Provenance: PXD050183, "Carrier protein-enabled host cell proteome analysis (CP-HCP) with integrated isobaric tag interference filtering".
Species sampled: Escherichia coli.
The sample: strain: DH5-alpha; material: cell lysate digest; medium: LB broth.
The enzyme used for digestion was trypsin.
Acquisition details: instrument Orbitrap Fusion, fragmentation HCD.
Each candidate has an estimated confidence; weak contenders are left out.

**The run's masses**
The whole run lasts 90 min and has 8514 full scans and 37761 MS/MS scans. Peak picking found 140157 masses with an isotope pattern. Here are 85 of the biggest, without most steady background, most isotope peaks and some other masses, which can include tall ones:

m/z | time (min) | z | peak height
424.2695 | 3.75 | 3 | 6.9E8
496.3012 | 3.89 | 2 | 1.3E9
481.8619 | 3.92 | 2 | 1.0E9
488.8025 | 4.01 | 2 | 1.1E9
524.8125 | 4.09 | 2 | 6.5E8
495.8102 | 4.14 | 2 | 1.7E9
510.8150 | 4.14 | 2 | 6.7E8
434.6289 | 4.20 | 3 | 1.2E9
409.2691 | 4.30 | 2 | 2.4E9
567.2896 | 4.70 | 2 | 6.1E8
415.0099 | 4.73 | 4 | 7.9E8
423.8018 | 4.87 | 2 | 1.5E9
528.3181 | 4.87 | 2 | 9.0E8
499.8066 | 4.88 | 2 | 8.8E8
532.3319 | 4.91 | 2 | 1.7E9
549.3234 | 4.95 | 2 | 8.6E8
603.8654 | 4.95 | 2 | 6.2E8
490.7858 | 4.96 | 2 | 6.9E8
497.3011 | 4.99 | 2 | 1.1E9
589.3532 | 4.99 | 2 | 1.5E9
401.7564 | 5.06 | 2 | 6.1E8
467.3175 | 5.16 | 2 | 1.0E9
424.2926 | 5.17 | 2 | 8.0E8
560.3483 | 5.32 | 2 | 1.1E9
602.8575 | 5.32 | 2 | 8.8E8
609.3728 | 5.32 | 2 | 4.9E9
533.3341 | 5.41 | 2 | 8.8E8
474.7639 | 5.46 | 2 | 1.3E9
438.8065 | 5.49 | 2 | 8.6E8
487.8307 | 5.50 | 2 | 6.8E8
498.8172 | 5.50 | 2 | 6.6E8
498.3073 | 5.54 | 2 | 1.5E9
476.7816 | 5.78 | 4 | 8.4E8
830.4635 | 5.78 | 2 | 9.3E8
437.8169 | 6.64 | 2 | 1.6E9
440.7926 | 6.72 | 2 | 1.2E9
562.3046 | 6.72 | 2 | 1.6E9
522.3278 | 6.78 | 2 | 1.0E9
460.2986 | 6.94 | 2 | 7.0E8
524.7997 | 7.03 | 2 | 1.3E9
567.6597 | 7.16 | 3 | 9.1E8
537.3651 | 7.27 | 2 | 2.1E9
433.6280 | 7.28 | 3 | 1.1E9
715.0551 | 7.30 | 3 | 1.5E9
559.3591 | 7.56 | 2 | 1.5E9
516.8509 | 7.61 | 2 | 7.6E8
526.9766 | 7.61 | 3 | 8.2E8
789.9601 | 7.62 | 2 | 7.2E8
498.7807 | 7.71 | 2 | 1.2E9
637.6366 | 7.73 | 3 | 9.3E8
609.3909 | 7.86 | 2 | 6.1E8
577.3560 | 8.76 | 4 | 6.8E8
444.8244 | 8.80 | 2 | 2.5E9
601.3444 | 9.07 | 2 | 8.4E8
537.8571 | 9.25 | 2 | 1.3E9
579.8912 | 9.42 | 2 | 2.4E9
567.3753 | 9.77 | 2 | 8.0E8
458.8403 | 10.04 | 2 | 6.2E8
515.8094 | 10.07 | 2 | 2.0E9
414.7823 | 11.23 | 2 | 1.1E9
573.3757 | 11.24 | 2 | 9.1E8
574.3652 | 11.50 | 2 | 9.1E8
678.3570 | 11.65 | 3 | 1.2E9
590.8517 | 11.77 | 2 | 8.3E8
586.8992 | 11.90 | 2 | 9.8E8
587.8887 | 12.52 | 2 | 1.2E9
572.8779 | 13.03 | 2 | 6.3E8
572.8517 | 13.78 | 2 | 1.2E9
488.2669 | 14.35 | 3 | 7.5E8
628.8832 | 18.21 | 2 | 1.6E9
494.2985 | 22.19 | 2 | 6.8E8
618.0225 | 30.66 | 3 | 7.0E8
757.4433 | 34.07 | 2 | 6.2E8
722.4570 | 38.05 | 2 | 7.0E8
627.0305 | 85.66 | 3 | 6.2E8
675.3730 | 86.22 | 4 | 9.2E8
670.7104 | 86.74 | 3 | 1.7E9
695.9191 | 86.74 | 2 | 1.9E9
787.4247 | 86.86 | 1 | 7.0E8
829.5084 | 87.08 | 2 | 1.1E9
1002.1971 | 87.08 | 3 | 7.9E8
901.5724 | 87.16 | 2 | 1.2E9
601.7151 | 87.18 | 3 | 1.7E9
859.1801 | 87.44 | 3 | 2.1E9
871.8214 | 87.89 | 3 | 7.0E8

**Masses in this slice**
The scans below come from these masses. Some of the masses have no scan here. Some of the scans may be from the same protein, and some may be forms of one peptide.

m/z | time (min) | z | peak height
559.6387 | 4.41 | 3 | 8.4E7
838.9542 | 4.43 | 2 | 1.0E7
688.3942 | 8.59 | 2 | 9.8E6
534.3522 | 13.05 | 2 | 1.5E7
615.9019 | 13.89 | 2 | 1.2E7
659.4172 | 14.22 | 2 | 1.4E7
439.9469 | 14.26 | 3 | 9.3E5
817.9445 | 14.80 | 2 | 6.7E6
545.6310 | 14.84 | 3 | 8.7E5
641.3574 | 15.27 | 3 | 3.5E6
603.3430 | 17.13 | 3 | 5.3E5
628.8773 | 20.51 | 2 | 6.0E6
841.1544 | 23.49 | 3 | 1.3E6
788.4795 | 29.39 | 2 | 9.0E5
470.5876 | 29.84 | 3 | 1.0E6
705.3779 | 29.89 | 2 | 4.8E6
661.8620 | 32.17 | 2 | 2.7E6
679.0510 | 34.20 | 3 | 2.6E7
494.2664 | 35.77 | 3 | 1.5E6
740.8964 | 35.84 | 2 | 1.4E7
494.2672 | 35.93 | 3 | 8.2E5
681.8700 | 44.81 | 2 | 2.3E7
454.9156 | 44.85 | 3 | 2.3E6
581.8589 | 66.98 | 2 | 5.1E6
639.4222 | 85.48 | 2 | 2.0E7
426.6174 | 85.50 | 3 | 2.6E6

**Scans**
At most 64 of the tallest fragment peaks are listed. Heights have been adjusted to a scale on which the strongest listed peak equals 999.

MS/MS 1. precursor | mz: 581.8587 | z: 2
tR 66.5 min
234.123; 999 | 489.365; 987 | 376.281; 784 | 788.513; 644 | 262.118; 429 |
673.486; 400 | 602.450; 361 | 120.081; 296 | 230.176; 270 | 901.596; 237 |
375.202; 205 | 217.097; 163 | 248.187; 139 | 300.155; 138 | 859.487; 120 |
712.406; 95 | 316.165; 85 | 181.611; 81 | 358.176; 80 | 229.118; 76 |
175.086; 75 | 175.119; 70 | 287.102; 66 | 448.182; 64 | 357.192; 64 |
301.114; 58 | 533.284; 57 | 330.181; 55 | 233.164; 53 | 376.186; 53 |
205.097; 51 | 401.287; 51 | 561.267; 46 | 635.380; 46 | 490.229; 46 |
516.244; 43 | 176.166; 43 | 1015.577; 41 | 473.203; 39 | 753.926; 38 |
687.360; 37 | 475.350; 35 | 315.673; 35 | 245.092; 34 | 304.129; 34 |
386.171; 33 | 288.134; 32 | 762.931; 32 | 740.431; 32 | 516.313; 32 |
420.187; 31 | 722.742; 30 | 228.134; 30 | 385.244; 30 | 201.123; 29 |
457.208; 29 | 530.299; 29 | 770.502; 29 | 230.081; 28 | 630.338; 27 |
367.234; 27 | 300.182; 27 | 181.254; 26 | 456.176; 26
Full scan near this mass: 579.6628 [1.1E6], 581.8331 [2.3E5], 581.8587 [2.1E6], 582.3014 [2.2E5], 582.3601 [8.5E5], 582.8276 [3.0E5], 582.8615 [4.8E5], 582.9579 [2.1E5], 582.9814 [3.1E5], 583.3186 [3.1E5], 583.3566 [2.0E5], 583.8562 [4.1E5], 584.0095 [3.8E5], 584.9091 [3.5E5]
Matches:
  NFIDAIIK(+229.16): confident, 99%
Peaks accounted for: 376.281 (y1+ +K(+229.16)), 489.365 (y2+ +I), 602.450 (y3+ +I), 673.486 (y4+ +A), 788.513 (y5+ +D), 901.596 (y6+ +I), 262.118 (b2+ +NF), 375.202 (b3+ +I), 490.229 (b4+ +D), 561.267 (b5+ +A), 770.502 (y5-H2O+), 516.313 (y7-NH3++), 245.092 (b2-NH3+), 357.192 (b3-H2O+), 358.176 (b3-NH3+), 473.203 (b4-NH3+), 234.123 (a2+), 201.123 (int(ID-CO)), 229.118 (int(ID)), 300.155 (int(IDA)), 376.186 (int(FID)), 120.081 (Imm-F)

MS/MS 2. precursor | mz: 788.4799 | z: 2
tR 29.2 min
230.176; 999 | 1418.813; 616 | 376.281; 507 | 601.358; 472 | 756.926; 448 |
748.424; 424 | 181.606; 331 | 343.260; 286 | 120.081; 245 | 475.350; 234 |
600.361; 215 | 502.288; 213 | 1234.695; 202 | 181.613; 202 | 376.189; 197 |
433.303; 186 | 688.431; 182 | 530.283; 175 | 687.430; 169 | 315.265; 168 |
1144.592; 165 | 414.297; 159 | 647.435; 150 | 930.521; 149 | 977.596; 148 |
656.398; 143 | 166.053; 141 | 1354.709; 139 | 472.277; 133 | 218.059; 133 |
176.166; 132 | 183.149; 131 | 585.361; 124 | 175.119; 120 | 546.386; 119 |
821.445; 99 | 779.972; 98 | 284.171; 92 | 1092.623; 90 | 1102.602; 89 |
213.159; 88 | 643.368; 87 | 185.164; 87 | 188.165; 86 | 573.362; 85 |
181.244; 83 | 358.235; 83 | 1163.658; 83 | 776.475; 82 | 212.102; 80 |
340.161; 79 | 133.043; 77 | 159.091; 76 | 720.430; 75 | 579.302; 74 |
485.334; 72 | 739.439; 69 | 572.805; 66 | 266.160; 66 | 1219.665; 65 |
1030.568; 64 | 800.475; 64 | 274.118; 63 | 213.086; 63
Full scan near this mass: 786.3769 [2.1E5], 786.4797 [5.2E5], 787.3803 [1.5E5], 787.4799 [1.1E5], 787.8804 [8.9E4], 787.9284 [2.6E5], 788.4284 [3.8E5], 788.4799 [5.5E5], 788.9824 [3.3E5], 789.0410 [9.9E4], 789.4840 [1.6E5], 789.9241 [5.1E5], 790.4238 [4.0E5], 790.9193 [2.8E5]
Matches:
  (+229.16)-IAADSIETAVK(+229.16): confident, 99%
Peaks accounted for: 376.281 (y1+ +K(+229.16)), 475.350 (y2+ +V), 546.386 (y3+ +A), 647.435 (y4+ +T), 776.475 (y5+ +E), 343.260 (b1+ +(+229.16)-I), 414.297 (b2+ +A), 485.334 (b3+ +A), 600.361 (b4+ +D), 800.475 (b6+ +SI), 1030.568 (b8+ +ET), 315.265 (a1+), 779.972 (prec-NH3++)

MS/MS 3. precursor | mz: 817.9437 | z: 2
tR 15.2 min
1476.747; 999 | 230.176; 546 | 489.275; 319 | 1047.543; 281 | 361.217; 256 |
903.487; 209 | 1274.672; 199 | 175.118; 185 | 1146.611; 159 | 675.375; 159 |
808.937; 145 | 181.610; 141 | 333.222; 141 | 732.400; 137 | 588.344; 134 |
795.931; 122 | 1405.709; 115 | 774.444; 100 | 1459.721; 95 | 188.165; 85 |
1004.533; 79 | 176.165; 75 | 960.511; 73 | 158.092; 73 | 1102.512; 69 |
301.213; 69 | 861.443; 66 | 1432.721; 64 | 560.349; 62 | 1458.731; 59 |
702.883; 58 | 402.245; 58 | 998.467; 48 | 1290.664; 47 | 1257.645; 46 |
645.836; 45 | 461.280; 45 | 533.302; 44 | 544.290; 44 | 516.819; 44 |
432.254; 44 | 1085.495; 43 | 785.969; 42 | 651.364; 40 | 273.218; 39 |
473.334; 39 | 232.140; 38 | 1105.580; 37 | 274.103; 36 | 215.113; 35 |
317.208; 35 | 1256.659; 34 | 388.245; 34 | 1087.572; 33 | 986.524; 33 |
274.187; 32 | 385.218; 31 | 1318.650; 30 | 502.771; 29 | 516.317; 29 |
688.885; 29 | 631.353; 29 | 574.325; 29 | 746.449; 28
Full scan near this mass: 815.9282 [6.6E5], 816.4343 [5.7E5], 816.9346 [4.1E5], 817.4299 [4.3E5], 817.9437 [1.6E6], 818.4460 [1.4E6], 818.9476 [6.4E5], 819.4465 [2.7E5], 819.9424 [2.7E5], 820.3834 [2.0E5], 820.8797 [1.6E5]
Matches:
  (+229.16)-MQVSVETTQGLGR: confident, 99%
Peaks accounted for: 175.118 (y1+ +R), 232.140 (y2+ +G), 402.245 (y4+ +GL), 631.353 (y6+ +TQ), 732.400 (y7+ +T), 861.443 (y8+ +E), 960.511 (y9+ +V), 1047.543 (y10+ +S), 1146.611 (y11+ +V), 1274.672 (y12+ +Q), 361.217 (b1+ +(+229.16)-M), 489.275 (b2+ +Q), 588.344 (b3+ +V), 675.375 (b4+ +S), 774.444 (b5+ +V), 903.487 (b6+ +E), 1004.533 (b7+ +T), 1105.580 (b8+ +T), 1290.664 (b10+ +QG), 158.092 (y1-NH3+), 215.113 (y2-NH3+), 385.218 (y4-NH3+), 1256.659 (y12-H2O+), 1257.645 (y12-NH3+), 986.524 (b7-H2O+), 1087.572 (b8-H2O+), 333.222 (a1+), 461.280 (a2+), 560.349 (a3+), 746.449 (a5+), 808.937 (prec-H2O++)

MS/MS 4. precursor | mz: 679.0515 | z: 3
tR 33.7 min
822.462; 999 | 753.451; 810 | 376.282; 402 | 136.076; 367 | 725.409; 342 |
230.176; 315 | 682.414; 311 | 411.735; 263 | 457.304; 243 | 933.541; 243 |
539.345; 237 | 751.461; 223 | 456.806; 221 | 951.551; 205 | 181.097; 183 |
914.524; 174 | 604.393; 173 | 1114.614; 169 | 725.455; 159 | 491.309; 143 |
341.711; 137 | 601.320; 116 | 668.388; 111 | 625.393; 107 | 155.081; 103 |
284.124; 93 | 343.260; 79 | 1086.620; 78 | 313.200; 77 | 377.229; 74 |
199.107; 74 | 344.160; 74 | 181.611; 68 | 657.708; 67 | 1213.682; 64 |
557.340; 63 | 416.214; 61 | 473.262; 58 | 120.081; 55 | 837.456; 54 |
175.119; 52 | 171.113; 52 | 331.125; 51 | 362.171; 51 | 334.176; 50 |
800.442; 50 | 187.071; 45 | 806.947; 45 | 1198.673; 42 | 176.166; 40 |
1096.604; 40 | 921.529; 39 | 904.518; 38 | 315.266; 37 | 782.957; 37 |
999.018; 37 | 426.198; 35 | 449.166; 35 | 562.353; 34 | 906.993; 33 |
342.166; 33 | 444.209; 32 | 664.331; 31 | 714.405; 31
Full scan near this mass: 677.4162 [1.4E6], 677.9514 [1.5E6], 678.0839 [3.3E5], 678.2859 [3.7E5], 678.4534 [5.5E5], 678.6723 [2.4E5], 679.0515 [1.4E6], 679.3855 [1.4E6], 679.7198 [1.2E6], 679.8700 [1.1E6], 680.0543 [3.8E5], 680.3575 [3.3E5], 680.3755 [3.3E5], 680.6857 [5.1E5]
Matches:
  (+229.16)-INPAGAPTYVPGEYK(+229.16): confident, 99%
Peaks accounted for: 376.282 (y1+ +K(+229.16)), 539.345 (y2+ +Y), 668.388 (y3+ +E), 725.409 (y4+ +G), 822.462 (y5+ +P), 411.735 (y5++), 921.529 (y6+ +V), 343.260 (b1+ +(+229.16)-I), 457.304 (b2+ +N), 625.393 (b4+ +PA), 682.414 (b5+ +G), 753.451 (b6+ +A), 951.551 (b8+ +PT), 1114.614 (b9+ +Y), 1213.682 (b10+ +V), 904.518 (y6-NH3+), 933.541 (b8-H2O+), 1096.604 (b9-H2O+), 315.266 (a1+), 725.455 (a6+), 1086.620 (a9+), 155.081 (int(PG)), 171.113 (int(PT-CO)), 181.097 (int(PT-H2O)), 187.071 (int(GE)), 199.107 (int(PT)), 284.124 (int(PGE)), 344.160 (int(PTY-H2O)), 362.171 (int(PTY)), 136.076 (Imm-Y)

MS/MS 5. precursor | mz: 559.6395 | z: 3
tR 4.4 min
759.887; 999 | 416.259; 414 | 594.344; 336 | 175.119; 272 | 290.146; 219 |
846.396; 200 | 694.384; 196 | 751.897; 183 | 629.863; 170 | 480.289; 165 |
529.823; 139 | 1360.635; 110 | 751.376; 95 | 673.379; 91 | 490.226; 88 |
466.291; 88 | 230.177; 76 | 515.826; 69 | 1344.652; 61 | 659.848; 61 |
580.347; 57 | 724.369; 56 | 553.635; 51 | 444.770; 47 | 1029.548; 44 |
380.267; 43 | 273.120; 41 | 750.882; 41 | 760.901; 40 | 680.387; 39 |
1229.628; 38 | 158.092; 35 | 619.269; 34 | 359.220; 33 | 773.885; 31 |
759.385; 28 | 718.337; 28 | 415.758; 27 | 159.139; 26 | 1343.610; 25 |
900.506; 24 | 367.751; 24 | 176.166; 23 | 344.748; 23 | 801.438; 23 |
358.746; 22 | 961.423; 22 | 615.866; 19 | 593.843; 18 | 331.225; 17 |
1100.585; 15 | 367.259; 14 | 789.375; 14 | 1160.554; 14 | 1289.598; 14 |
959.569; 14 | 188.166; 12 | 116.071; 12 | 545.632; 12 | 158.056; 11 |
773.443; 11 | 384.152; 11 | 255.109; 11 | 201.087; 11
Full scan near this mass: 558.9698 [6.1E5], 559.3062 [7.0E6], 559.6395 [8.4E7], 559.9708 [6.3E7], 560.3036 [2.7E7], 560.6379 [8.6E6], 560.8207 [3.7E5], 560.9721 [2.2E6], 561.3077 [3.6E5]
Matches:
  (+229.16)-EK(+229.16)DGAVEAEDR: confident, 99%
Peaks accounted for: 175.119 (y1+ +R), 290.146 (y2+ +D), 490.226 (y4+ +AE), 619.269 (y5+ +E), 718.337 (y6+ +V), 789.375 (y7+ +A), 846.396 (y8+ +G), 961.423 (y9+ +D), 659.848 (y10++ +K(+229.16)), 359.220 (b1+ +(+229.16)-E), 358.746 (b2++ +K(+229.16)), 416.259 (b3++ +D), 444.770 (b4++ +G), 959.569 (b5+ +A), 480.289 (b5++), 529.823 (b6++ +V), 594.344 (b7++ +E), 629.863 (b8++ +A), 694.384 (b9++ +E), 751.897 (b10++ +D), 158.092 (y1-NH3+), 273.120 (y2-NH3+), 331.225 (a1+), 553.635 (prec-H2O+++), 201.087 (int(EA))

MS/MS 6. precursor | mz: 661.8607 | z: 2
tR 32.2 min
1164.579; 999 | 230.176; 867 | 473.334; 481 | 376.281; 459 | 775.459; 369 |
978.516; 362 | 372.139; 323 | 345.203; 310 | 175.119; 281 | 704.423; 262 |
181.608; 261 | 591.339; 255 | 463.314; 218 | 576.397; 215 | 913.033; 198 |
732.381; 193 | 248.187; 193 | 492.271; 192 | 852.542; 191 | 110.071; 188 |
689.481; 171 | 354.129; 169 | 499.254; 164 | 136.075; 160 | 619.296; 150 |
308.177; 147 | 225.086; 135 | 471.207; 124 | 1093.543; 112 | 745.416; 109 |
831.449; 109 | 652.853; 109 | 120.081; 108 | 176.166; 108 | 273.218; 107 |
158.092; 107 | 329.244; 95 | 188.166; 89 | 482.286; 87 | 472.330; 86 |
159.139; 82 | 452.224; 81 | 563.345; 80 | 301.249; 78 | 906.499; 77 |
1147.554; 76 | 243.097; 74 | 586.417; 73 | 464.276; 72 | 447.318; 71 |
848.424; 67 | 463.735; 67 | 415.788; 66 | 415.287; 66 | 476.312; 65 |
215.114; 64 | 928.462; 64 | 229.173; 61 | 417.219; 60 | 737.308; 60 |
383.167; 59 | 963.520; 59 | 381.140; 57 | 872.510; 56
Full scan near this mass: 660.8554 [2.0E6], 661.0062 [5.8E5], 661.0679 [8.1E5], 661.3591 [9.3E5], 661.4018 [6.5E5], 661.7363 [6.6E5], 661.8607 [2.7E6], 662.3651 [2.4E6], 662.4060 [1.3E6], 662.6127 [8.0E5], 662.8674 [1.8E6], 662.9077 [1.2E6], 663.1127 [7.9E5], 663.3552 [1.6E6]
Matches:
  (+229.16)-DFVLAMGQGR: confident, 99%
Peaks accounted for: 175.119 (y1+ +R), 417.219 (y4+ +GQG), 619.296 (y6+ +AM), 732.381 (y7+ +L), 831.449 (y8+ +V), 978.516 (y9+ +F), 345.203 (b1+ +(+229.16)-D), 492.271 (b2+ +F), 591.339 (b3+ +V), 704.423 (b4+ +L), 775.459 (b5+ +A), 906.499 (b6+ +M), 963.520 (b7+ +G), 158.092 (y1-NH3+), 215.114 (y2-NH3+), 464.276 (a2+), 563.345 (a3+), 652.853 (prec-H2O++), 120.081 (Imm-F)

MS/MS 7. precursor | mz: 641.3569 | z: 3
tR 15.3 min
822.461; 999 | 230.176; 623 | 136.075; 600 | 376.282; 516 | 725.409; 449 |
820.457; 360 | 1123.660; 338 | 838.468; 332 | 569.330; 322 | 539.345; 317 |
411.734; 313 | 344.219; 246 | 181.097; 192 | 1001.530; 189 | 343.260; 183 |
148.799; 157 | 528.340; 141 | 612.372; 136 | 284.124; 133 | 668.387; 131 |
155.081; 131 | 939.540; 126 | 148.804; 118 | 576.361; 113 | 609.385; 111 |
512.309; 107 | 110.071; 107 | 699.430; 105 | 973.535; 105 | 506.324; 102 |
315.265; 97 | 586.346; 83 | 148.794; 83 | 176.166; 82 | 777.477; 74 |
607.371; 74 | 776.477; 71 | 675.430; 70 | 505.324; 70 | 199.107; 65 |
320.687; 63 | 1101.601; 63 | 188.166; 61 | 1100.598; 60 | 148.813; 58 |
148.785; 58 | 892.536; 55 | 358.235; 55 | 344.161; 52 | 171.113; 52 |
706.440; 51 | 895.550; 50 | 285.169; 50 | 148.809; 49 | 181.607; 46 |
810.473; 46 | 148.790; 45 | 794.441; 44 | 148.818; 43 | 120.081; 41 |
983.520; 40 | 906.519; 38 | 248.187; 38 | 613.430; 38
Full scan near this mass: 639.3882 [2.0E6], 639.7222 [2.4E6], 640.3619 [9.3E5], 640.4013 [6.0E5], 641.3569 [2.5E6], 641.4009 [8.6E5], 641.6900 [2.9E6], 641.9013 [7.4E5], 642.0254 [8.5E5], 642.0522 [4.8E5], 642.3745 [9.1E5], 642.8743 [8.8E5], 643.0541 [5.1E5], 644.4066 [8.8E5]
Relative to scan 4, this peptide measures about 113.08 Da lighter. Shared peaks include scan 4's y1+, y2+, y3+, y4+, y5+ and y5++. Moved by the same mass: scan 4's b2+ to 344.219 (b1+ here), b4+ to 512.309 (b3+ here), b5+ to 569.330 (b4+ here), b8+ to 838.468 (b7+ here), b9+ to 1001.530 (b8+ here).
Matches:
  (+229.16)-NPAGAPTYVPGEYK(+229.16): confident, 99%
Peaks accounted for: 376.282 (y1+ +K(+229.16)), 539.345 (y2+ +Y), 668.387 (y3+ +E), 725.409 (y4+ +G), 822.461 (y5+ +P), 411.734 (y5++), 344.219 (b1+ +(+229.16)-N), 512.309 (b3+ +PA), 569.330 (b4+ +G), 838.468 (b7+ +APT), 1001.530 (b8+ +Y), 1100.598 (b9+ +V), 820.457 (b7-H2O+), 983.520 (b8-H2O+), 810.473 (a7+), 973.535 (a8+), 155.081 (int(PG)), 171.113 (int(PT-CO)), 181.097 (int(PT-H2O)), 199.107 (int(PT)), 284.124 (int(PGE)), 136.075 (Imm-Y), 1101.601 (b9+ iso1)

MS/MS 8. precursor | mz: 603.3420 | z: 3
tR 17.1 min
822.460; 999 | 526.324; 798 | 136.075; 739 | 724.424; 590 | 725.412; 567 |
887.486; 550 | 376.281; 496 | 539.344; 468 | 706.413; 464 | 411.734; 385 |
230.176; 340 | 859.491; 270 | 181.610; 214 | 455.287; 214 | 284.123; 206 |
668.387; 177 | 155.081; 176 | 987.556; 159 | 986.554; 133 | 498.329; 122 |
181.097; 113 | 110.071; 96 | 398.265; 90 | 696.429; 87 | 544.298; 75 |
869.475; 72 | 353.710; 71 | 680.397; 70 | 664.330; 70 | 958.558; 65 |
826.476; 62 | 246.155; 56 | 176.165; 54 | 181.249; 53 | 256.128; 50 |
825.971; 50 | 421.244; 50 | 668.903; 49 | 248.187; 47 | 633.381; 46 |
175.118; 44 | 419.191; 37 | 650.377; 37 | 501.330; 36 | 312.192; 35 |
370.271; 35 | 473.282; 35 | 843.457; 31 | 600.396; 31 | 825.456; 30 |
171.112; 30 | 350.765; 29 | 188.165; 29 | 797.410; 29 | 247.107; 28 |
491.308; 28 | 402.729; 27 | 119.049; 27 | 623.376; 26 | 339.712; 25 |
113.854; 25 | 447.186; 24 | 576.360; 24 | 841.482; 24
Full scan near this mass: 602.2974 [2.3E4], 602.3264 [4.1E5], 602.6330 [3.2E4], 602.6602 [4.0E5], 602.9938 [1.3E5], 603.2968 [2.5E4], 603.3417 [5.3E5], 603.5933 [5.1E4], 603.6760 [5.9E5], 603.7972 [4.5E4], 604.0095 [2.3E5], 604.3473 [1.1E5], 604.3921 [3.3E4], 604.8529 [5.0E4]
Against scan 7, this peptide measures about 114.04 Da lighter. The peaks in common include that scan's y1+, y2+, y3+, y4+, y5+ and y5++. Moved by the same mass: that scan's b3+ to 398.265 (b2+ here), b4+ to 455.287 (b3+ here), b7+ to 724.424 (b6+ here), b8+ to 887.486 (b7+ here), b9+ to 986.554 (b8+ here).
Matches:
  (+229.16)-PAGAPTYVPGEYK(+229.16): confident, 99%
Peaks accounted for: 376.281 (y1+ +K(+229.16)), 539.344 (y2+ +Y), 668.387 (y3+ +E), 725.412 (y4+ +G), 822.460 (y5+ +P), 411.734 (y5++), 398.265 (b2+ +(+229.16)-PA), 455.287 (b3+ +G), 526.324 (b4+ +A), 623.376 (b5+ +P), 724.424 (b6+ +T), 887.486 (b7+ +Y), 986.554 (b8+ +V), 650.377 (y3-H2O+), 402.729 (y5-H2O++), 706.413 (b6-H2O+), 869.475 (b7-H2O+), 370.271 (a2+), 498.329 (a4+), 696.429 (a6+), 859.491 (a7+), 958.558 (a8+), 155.081 (int(PG)), 136.075 (Imm-Y), 987.556 (b8+ iso1)

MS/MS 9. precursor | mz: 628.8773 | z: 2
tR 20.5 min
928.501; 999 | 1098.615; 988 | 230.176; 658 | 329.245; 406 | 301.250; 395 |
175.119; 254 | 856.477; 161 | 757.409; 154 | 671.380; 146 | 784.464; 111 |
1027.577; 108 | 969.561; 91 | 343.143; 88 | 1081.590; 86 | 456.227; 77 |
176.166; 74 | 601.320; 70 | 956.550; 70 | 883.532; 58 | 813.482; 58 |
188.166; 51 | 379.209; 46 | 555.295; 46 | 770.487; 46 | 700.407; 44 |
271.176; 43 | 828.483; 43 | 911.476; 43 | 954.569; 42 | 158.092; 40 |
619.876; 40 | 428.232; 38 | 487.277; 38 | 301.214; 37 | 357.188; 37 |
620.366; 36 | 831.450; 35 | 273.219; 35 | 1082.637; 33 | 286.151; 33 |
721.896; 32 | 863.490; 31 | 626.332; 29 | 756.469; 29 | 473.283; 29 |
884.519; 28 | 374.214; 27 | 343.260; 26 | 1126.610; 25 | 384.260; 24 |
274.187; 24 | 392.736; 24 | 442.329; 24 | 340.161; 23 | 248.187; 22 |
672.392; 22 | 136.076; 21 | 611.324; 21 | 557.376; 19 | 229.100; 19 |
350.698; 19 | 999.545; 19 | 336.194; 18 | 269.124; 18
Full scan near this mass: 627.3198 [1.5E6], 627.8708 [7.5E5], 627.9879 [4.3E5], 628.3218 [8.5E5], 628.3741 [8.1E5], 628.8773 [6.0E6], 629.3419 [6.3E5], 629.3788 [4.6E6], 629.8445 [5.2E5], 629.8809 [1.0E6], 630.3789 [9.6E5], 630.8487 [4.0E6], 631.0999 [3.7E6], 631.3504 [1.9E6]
Matches:
  (+229.16)-VPMNIVAQR: confident, 99%
Peaks accounted for: 175.119 (y1+ +R), 374.214 (y3+ +AQ), 473.283 (y4+ +V), 700.407 (y6+ +NI), 831.450 (y7+ +M), 928.501 (y8+ +P), 329.245 (b1+ +(+229.16)-V), 671.380 (b4+ +PMN), 784.464 (b5+ +I), 883.532 (b6+ +V), 954.569 (b7+ +A), 1082.637 (b8+ +Q), 158.092 (y1-NH3+), 286.151 (y2-NH3+), 357.188 (y3-NH3+), 911.476 (y8-NH3+), 756.469 (a5+), 619.876 (prec-H2O++), 620.366 (prec-NH3++), 343.143 (int(PMN)), 456.227 (int(PMNI)), 555.295 (int(PMNIV)), 626.332 (int(PMNIVA))

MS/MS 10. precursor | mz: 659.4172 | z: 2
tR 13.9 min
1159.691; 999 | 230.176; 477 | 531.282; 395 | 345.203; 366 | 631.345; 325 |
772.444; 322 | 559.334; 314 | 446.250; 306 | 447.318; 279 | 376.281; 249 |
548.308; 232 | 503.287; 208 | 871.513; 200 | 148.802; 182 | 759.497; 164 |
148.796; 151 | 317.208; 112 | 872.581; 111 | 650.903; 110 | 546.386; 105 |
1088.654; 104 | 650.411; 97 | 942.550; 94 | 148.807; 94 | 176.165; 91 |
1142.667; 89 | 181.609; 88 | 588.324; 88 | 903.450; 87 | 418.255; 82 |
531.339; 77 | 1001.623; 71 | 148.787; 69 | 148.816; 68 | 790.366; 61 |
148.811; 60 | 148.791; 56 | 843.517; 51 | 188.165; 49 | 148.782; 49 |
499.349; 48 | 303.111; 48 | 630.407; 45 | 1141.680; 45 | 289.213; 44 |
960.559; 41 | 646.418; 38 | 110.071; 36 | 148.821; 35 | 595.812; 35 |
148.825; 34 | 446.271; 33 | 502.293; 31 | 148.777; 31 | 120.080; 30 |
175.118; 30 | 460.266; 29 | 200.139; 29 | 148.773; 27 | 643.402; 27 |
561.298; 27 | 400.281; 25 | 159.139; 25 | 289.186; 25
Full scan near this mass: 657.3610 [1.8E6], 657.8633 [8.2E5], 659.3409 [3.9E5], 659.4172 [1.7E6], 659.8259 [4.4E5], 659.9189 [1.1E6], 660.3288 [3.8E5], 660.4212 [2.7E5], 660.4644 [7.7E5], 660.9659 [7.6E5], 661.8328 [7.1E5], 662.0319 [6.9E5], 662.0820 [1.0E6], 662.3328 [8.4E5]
Matches:
  (+229.16)-SELVNVAK(+229.16): confident, 98%
Peaks accounted for: 376.281 (y1+ +K(+229.16)), 447.318 (y2+ +A), 546.386 (y3+ +V), 759.497 (y5+ +VN), 872.581 (y6+ +L), 1001.623 (y7+ +E), 317.208 (b1+ +(+229.16)-S), 446.250 (b2+ +E), 559.334 (b3+ +L), 772.444 (b5+ +VN), 871.513 (b6+ +V), 942.550 (b7+ +A), 643.402 (y4-NH3+), 289.213 (a1+), 418.255 (a2+), 531.339 (a3+), 843.517 (a6+), 650.411 (prec-H2O++), 650.903 (prec-NH3++)

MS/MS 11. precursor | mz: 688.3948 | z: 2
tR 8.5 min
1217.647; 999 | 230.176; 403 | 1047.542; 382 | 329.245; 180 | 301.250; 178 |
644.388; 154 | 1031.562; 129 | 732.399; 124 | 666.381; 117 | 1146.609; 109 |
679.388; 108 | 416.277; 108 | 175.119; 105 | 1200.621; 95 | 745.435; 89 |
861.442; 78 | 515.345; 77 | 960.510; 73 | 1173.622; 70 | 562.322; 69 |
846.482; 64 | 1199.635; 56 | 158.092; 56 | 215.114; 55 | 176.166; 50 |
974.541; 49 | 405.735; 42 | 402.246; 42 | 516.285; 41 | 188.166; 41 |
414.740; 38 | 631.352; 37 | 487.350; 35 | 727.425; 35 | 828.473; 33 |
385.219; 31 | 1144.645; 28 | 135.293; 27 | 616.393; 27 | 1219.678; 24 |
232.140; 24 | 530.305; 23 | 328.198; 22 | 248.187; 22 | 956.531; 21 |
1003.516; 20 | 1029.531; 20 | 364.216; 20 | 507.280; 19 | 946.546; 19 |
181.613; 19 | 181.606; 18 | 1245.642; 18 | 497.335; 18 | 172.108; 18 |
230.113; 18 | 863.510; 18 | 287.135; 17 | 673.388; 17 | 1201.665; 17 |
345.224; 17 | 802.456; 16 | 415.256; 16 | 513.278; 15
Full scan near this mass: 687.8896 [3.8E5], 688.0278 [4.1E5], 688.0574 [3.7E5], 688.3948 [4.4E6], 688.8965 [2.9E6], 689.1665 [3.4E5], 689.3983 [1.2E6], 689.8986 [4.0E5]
Compared with scan 3, the neutral mass is about 259.10 Da lighter. Recurring here: scan 3's y1+, y2+, y4+, y6+, y7+, y8+, y9+ and y10+. Moved by the same mass: scan 3's b4+ to 416.277 (b2+ here), b5+ to 515.345 (b3+ here), b6+ to 644.388 (b4+ here), b7+ to 745.435 (b5+ here), b8+ to 846.482 (b6+ here).
Matches:
  (+229.16)-VSVETTQGLGR: confident, 99%
Peaks accounted for: 175.119 (y1+ +R), 232.140 (y2+ +G), 345.224 (y3+ +L), 402.246 (y4+ +G), 530.305 (y5+ +Q), 631.352 (y6+ +T), 732.399 (y7+ +T), 861.442 (y8+ +E), 960.510 (y9+ +V), 1047.542 (y10+ +S), 416.277 (b2+ +(+229.16)-VS), 515.345 (b3+ +V), 644.388 (b4+ +E), 745.435 (b5+ +T), 846.482 (b6+ +T), 974.541 (b7+ +Q), 1031.562 (b8+ +G), 1144.645 (b9+ +L), 1201.665 (b10+ +G), 158.092 (y1-NH3+), 215.114 (y2-NH3+), 328.198 (y3-NH3+), 385.219 (y4-NH3+), 513.278 (y5-NH3+), 1029.531 (y10-H2O+), 497.335 (b3-H2O+), 727.425 (b5-H2O+), 828.473 (b6-H2O+), 956.531 (b7-H2O+), 487.350 (a3+), 946.546 (a7+), 679.388 (prec-H2O++), 230.113 (int(TQ)), 287.135 (int(TQG))

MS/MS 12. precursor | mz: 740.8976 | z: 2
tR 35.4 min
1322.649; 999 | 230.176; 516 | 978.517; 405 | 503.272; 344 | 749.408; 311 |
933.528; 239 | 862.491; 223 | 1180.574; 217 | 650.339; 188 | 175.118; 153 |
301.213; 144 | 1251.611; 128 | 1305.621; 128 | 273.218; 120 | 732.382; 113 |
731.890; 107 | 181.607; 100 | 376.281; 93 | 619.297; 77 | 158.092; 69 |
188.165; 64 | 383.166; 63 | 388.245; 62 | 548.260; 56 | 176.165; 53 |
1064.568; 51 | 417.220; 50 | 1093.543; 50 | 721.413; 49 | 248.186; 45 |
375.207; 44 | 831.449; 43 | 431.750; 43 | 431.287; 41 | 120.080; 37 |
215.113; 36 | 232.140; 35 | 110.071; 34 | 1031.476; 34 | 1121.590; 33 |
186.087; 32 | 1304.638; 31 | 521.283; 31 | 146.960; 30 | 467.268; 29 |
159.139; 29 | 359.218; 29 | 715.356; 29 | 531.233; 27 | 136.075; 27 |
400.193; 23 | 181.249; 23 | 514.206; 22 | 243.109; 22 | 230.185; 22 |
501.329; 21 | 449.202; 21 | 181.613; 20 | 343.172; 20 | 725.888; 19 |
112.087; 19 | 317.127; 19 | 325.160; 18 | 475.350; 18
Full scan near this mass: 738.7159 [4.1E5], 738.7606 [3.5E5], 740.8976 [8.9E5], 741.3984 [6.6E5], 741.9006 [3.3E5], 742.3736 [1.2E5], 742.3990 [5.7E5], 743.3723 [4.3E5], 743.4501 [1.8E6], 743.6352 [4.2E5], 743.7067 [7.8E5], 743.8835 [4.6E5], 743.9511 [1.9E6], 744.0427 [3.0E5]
Against scan 6, this peptide measures about 158.07 Da heavier. Shared peaks include scan 6's y1+, y4+, y6+, y7+, y8+ and y9+. Moved by the same mass: scan 6's b1+ to 503.272 (b3+ here), b2+ to 650.339 (b4+ here), b3+ to 749.408 (b5+ here), b4+ to 862.491 (b6+ here), b5+ to 933.528 (b7+ here).
Matches:
  (+229.16)-ASDFVLAMGQGR: confident, 99%
Peaks accounted for: 175.118 (y1+ +R), 232.140 (y2+ +G), 417.220 (y4+ +GQ), 548.260 (y5+ +M), 619.297 (y6+ +A), 732.382 (y7+ +L), 831.449 (y8+ +V), 978.517 (y9+ +F), 1093.543 (y10+ +D), 1180.574 (y11+ +S), 301.213 (b1+ +(+229.16)-A), 388.245 (b2+ +S), 503.272 (b3+ +D), 650.339 (b4+ +F), 749.408 (b5+ +V), 862.491 (b6+ +L), 933.528 (b7+ +A), 1064.568 (b8+ +M), 1121.590 (b9+ +G), 158.092 (y1-NH3+), 215.113 (y2-NH3+), 343.172 (y3-NH3+), 400.193 (y4-NH3+), 531.233 (y5-NH3+), 715.356 (y7-NH3+), 731.890 (prec-H2O++), 186.087 (int(GQ)), 243.109 (int(GQG)), 317.127 (int(MGQ)), 449.202 (int(SDFV)), 112.087 (Imm-R-NH3), 120.080 (Imm-F)

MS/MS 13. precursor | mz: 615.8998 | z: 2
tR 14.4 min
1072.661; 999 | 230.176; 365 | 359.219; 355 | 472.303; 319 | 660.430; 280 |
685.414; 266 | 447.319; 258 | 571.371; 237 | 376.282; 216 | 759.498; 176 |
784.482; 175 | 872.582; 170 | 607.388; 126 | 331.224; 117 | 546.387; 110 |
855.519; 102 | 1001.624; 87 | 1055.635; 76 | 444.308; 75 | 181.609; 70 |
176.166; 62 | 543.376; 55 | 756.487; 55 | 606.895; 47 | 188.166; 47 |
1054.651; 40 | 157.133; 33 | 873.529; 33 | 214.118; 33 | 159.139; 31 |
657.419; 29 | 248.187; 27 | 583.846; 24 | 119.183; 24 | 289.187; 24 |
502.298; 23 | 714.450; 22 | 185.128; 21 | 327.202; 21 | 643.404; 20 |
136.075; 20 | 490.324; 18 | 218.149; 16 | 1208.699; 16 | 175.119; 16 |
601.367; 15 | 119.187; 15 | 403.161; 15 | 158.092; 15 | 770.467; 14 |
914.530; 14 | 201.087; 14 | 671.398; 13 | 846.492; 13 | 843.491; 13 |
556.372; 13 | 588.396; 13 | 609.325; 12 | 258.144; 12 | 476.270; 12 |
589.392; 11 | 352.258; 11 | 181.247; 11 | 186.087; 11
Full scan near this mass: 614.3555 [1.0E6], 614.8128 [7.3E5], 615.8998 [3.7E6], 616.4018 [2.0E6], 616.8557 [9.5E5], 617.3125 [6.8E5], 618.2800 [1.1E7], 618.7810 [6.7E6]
Against scan 10, the neutral mass is about 87.03 Da lighter. Recurring here: scan 10's y1+, y2+, y3+, y5+ and y6+. Shifted by that mass: that scan's b2+ to 359.219 (b1+ here), b3+ to 472.303 (b2+ here), b5+ to 685.414 (b4+ here), b6+ to 784.482 (b5+ here), b7+ to 855.519 (b6+ here).
Matches:
  (+229.16)-ELVNVAK(+229.16): confident, 99%
Peaks accounted for: 376.282 (y1+ +K(+229.16)), 447.319 (y2+ +A), 546.387 (y3+ +V), 660.430 (y4+ +N), 759.498 (y5+ +V), 872.582 (y6+ +L), 359.219 (b1+ +(+229.16)-E), 472.303 (b2+ +L), 571.371 (b3+ +V), 685.414 (b4+ +N), 784.482 (b5+ +V), 855.519 (b6+ +A), 643.404 (y4-NH3+), 331.224 (a1+), 444.308 (a2+), 543.376 (a3+), 657.419 (a4+), 756.487 (a5+), 606.895 (prec-H2O++), 607.388 (prec-NH3++)

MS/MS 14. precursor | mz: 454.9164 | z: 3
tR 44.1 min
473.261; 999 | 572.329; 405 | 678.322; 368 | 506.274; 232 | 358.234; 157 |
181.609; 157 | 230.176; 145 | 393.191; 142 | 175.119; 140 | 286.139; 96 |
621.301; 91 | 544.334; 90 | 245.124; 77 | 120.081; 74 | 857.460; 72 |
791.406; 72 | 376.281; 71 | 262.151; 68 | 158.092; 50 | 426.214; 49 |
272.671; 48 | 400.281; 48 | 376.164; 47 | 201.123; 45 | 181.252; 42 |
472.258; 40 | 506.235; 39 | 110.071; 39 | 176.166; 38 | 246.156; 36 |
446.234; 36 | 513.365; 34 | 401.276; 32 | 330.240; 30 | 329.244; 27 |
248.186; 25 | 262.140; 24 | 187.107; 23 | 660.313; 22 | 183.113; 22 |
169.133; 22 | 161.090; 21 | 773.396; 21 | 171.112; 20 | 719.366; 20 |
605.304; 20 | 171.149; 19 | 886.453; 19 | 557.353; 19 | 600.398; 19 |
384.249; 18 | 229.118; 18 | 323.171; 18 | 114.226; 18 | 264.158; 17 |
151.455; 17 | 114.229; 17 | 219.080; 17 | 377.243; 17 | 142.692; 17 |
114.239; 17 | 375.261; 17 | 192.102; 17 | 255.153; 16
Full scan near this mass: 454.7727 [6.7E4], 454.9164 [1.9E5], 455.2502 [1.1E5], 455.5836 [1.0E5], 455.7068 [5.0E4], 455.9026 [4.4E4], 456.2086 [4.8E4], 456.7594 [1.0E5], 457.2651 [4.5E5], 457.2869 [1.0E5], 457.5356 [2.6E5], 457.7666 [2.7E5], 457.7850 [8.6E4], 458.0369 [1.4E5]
Matches:
  (+229.16)-QDVLGDLMSR: confident, 99%
Peaks accounted for: 175.119 (y1+ +R), 262.151 (y2+ +S), 393.191 (y3+ +M), 506.274 (y4+ +L), 621.301 (y5+ +D), 678.322 (y6+ +G), 791.406 (y7+ +L), 857.460 (b6+), 158.092 (y1-NH3+), 245.124 (y2-NH3+), 376.164 (y3-NH3+), 660.313 (y6-H2O+), 773.396 (y7-H2O+), 171.112 (int(LG)), 201.123 (int(DL-CO)), 219.080 (int(MS)), 229.118 (int(DL)), 286.139 (int(LGD))

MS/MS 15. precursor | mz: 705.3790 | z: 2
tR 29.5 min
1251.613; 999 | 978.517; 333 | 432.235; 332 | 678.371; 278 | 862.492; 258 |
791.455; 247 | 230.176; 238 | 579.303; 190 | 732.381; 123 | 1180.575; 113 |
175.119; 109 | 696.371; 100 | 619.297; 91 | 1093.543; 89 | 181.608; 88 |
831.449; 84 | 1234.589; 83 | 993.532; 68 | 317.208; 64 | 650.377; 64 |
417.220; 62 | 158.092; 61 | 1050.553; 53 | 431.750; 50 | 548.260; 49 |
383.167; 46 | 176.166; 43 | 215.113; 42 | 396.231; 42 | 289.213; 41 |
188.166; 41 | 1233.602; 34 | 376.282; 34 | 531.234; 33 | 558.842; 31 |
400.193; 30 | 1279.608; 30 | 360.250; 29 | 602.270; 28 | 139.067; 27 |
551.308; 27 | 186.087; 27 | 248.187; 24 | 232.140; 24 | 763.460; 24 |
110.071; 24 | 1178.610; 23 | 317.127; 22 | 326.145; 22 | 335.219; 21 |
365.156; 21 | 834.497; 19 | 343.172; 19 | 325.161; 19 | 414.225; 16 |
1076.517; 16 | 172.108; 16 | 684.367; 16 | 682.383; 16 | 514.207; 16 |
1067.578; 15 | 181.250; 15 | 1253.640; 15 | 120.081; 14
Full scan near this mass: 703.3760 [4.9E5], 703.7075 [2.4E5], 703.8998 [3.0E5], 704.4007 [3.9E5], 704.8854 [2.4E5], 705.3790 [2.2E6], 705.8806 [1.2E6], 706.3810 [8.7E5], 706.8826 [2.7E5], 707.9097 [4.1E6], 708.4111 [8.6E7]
Relative to scan 12, the neutral mass is about 71.04 Da lighter. Shared peaks include scan 12's y2+, y4+, y5+, y6+, y7+, y8+, y9+ and y10+. Moved by the same mass: scan 12's b2+ to 317.208 (b1+ here), b3+ to 432.235 (b2+ here), b4+ to 579.303 (b3+ here), b5+ to 678.371 (b4+ here), b6+ to 791.455 (b5+ here).
Matches:
  (+229.16)-SDFVLAMGQGR: confident, 99%
Peaks accounted for: 175.119 (y1+ +R), 232.140 (y2+ +G), 417.220 (y4+ +GQ), 548.260 (y5+ +M), 619.297 (y6+ +A), 732.381 (y7+ +L), 831.449 (y8+ +V), 978.517 (y9+ +F), 1093.543 (y10+ +D), 317.208 (b1+ +(+229.16)-S), 432.235 (b2+ +D), 579.303 (b3+ +F), 678.371 (b4+ +V), 791.455 (b5+ +L), 862.492 (b6+ +A), 993.532 (b7+ +M), 1050.553 (b8+ +G), 1178.610 (b9+ +Q), 158.092 (y1-NH3+), 215.113 (y2-NH3+), 343.172 (y3-NH3+), 400.193 (y4-NH3+), 531.234 (y5-NH3+), 602.270 (y6-NH3+), 1076.517 (y10-NH3+), 414.225 (b2-H2O+), 551.308 (a3+), 763.460 (a5+), 834.497 (a6+), 696.371 (prec-H2O++), 186.087 (int(GQ)), 317.127 (int(MGQ)), 120.081 (Imm-F)

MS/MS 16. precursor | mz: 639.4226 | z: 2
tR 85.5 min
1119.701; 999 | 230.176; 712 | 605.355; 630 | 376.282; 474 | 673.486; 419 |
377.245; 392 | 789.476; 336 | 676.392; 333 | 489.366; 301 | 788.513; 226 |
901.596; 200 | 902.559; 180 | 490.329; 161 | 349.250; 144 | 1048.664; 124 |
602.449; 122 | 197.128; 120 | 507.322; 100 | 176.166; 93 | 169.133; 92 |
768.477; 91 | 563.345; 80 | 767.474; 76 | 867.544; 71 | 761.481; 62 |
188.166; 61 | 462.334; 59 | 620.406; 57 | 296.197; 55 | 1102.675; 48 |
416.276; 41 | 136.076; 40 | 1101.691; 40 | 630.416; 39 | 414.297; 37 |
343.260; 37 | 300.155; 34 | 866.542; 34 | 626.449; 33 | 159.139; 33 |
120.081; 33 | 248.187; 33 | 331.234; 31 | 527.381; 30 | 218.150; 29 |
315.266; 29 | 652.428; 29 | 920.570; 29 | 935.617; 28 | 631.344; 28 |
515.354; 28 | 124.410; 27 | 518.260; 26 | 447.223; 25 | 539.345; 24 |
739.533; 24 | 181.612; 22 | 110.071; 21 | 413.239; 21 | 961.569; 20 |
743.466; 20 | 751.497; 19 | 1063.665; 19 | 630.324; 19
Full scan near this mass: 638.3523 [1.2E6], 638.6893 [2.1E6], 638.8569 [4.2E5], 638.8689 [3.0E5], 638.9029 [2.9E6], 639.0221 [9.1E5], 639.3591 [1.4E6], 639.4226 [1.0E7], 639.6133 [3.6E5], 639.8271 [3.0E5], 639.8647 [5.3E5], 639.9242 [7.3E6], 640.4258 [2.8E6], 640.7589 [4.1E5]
Against scan 1, the neutral mass is about 115.13 Da heavier. The peaks in common include scan 1's y1+, y2+, y3+, y4+, y5+ and y6+. Moved by the same mass: scan 1's b2+ to 377.245 (b1+ here), b3+ to 490.329 (b2+ here), b4+ to 605.355 (b3+ here), b5+ to 676.392 (b4+ here).
Matches:
  (+229.16)-FIDAIIK(+229.16): confident, 99%
Peaks accounted for: 376.282 (y1+ +K(+229.16)), 489.366 (y2+ +I), 602.449 (y3+ +I), 673.486 (y4+ +A), 788.513 (y5+ +D), 901.596 (y6+ +I), 377.245 (b1+ +(+229.16)-F), 490.329 (b2+ +I), 605.355 (b3+ +D), 676.392 (b4+ +A), 789.476 (b5+ +I), 902.559 (b6+ +I), 349.250 (a1+), 462.334 (a2+), 761.481 (a5+), 630.416 (prec-H2O++), 300.155 (int(IDA)), 120.081 (Imm-F)

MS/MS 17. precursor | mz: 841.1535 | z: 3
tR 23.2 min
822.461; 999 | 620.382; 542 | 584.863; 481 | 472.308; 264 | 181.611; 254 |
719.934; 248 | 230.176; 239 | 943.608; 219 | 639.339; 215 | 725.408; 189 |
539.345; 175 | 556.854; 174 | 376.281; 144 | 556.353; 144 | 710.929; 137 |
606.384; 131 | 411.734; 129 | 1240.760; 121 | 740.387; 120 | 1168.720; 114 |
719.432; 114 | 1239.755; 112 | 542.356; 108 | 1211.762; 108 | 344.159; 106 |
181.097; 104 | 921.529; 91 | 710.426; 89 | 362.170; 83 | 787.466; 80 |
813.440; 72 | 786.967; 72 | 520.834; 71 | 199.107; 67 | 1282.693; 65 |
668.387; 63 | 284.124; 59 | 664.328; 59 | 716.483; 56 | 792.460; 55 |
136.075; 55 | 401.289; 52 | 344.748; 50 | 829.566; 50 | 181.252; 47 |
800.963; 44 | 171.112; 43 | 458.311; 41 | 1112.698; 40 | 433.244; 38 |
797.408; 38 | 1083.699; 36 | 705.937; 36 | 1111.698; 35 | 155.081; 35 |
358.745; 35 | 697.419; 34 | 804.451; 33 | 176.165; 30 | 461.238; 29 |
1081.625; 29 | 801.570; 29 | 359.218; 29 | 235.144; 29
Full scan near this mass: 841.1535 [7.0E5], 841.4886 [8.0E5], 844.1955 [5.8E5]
Against scan 4, the neutral mass is about 486.31 Da heavier. Recurring here: that scan's y1+, y2+, y3+, y4+, y5+, y5++ and y6+. Moved by the same mass: that scan's b1+ to 829.566 (b3+ here), b2+ to 943.608 (b4+ here), b4+ to 1111.698 (b6+ here), b5+ to 1168.720 (b7+ here), b6+ to 1239.755 (b8+ here).
Matches:
  (+229.16)-EK(+229.16)INPAGAPTYVPGEYK(+229.16): confident, 99%
Peaks accounted for: 376.281 (y1+ +K(+229.16)), 539.345 (y2+ +Y), 668.387 (y3+ +E), 725.408 (y4+ +G), 822.461 (y5+ +P), 411.734 (y5++), 921.529 (y6+ +V), 1282.693 (y9+ +PTY), 359.218 (b1+ +(+229.16)-E), 716.483 (b2+ +K(+229.16)), 358.745 (b2++), 829.566 (b3+ +I), 943.608 (b4+ +N), 472.308 (b4++), 520.834 (b5++ +P), 1111.698 (b6+ +A), 556.353 (b6++), 1168.720 (b7+ +G), 584.863 (b7++), 1239.755 (b8+ +A), 620.382 (b8++), 719.432 (b10++ +PT), 800.963 (b11++ +Y), 804.451 (y5-H2O+), 710.426 (b10-H2O++), 710.929 (b10-NH3++), 792.460 (b11-NH3++), 801.570 (a3+), 1083.699 (a6+), 1211.762 (a8+), 155.081 (int(PG)), 136.075 (Imm-Y), 556.854 (b6++ iso1), 1112.698 (b6+ iso1), 1240.760 (b8+ iso1)

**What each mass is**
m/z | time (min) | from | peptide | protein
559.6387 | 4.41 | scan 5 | (+229.16)-EK(+229.16)DGAVEAEDR | tig
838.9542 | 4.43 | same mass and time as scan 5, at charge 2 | (+229.16)-EK(+229.16)DGAVEAEDR | tig
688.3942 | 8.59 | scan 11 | (+229.16)-VSVETTQGLGR | tig
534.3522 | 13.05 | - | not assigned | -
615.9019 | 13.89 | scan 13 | (+229.16)-ELVNVAK(+229.16) | tig
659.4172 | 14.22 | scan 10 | (+229.16)-SELVNVAK(+229.16) | tig
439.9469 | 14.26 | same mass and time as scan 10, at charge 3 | (+229.16)-SELVNVAK(+229.16) | tig
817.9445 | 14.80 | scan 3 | (+229.16)-MQVSVETTQGLGR | tig
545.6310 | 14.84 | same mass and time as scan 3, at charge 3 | (+229.16)-MQVSVETTQGLGR | tig
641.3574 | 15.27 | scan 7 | (+229.16)-NPAGAPTYVPGEYK(+229.16) | tig
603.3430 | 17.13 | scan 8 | (+229.16)-PAGAPTYVPGEYK(+229.16) | tig
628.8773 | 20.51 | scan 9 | (+229.16)-VPMNIVAQR | tig
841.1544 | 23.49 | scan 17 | (+229.16)-EK(+229.16)INPAGAPTYVPGEYK(+229.16) | tig
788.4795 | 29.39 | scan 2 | (+229.16)-IAADSIETAVK(+229.16) | tig
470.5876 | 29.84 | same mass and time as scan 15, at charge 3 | (+229.16)-SDFVLAMGQGR | tig
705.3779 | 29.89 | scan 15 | (+229.16)-SDFVLAMGQGR | tig
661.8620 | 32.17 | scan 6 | (+229.16)-DFVLAMGQGR | tig
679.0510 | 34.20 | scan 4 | (+229.16)-INPAGAPTYVPGEYK(+229.16) | tig
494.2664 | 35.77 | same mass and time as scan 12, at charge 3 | (+229.16)-ASDFVLAMGQGR | tig
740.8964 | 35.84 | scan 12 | (+229.16)-ASDFVLAMGQGR | tig
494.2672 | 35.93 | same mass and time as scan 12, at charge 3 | (+229.16)-ASDFVLAMGQGR | tig
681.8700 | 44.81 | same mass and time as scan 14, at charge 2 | (+229.16)-QDVLGDLMSR | tig
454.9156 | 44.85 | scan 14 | (+229.16)-QDVLGDLMSR | tig
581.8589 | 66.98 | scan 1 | NFIDAIIK(+229.16) | tig
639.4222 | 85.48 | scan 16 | (+229.16)-FIDAIIK(+229.16) | tig
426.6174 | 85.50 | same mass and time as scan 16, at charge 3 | (+229.16)-FIDAIIK(+229.16) | tig

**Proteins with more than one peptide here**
- Scans 1, 2, 3, 4, 5, 6, 7, 8, 9, 10, 11, 12, 13, 14, 15, 16 and 17: 17 peptides of Trigger factor (tig, P0A851). These scans cover residues 1-13, 19-37, 49-57, 64-98, 153-163 and 182-193 of its 432 residues.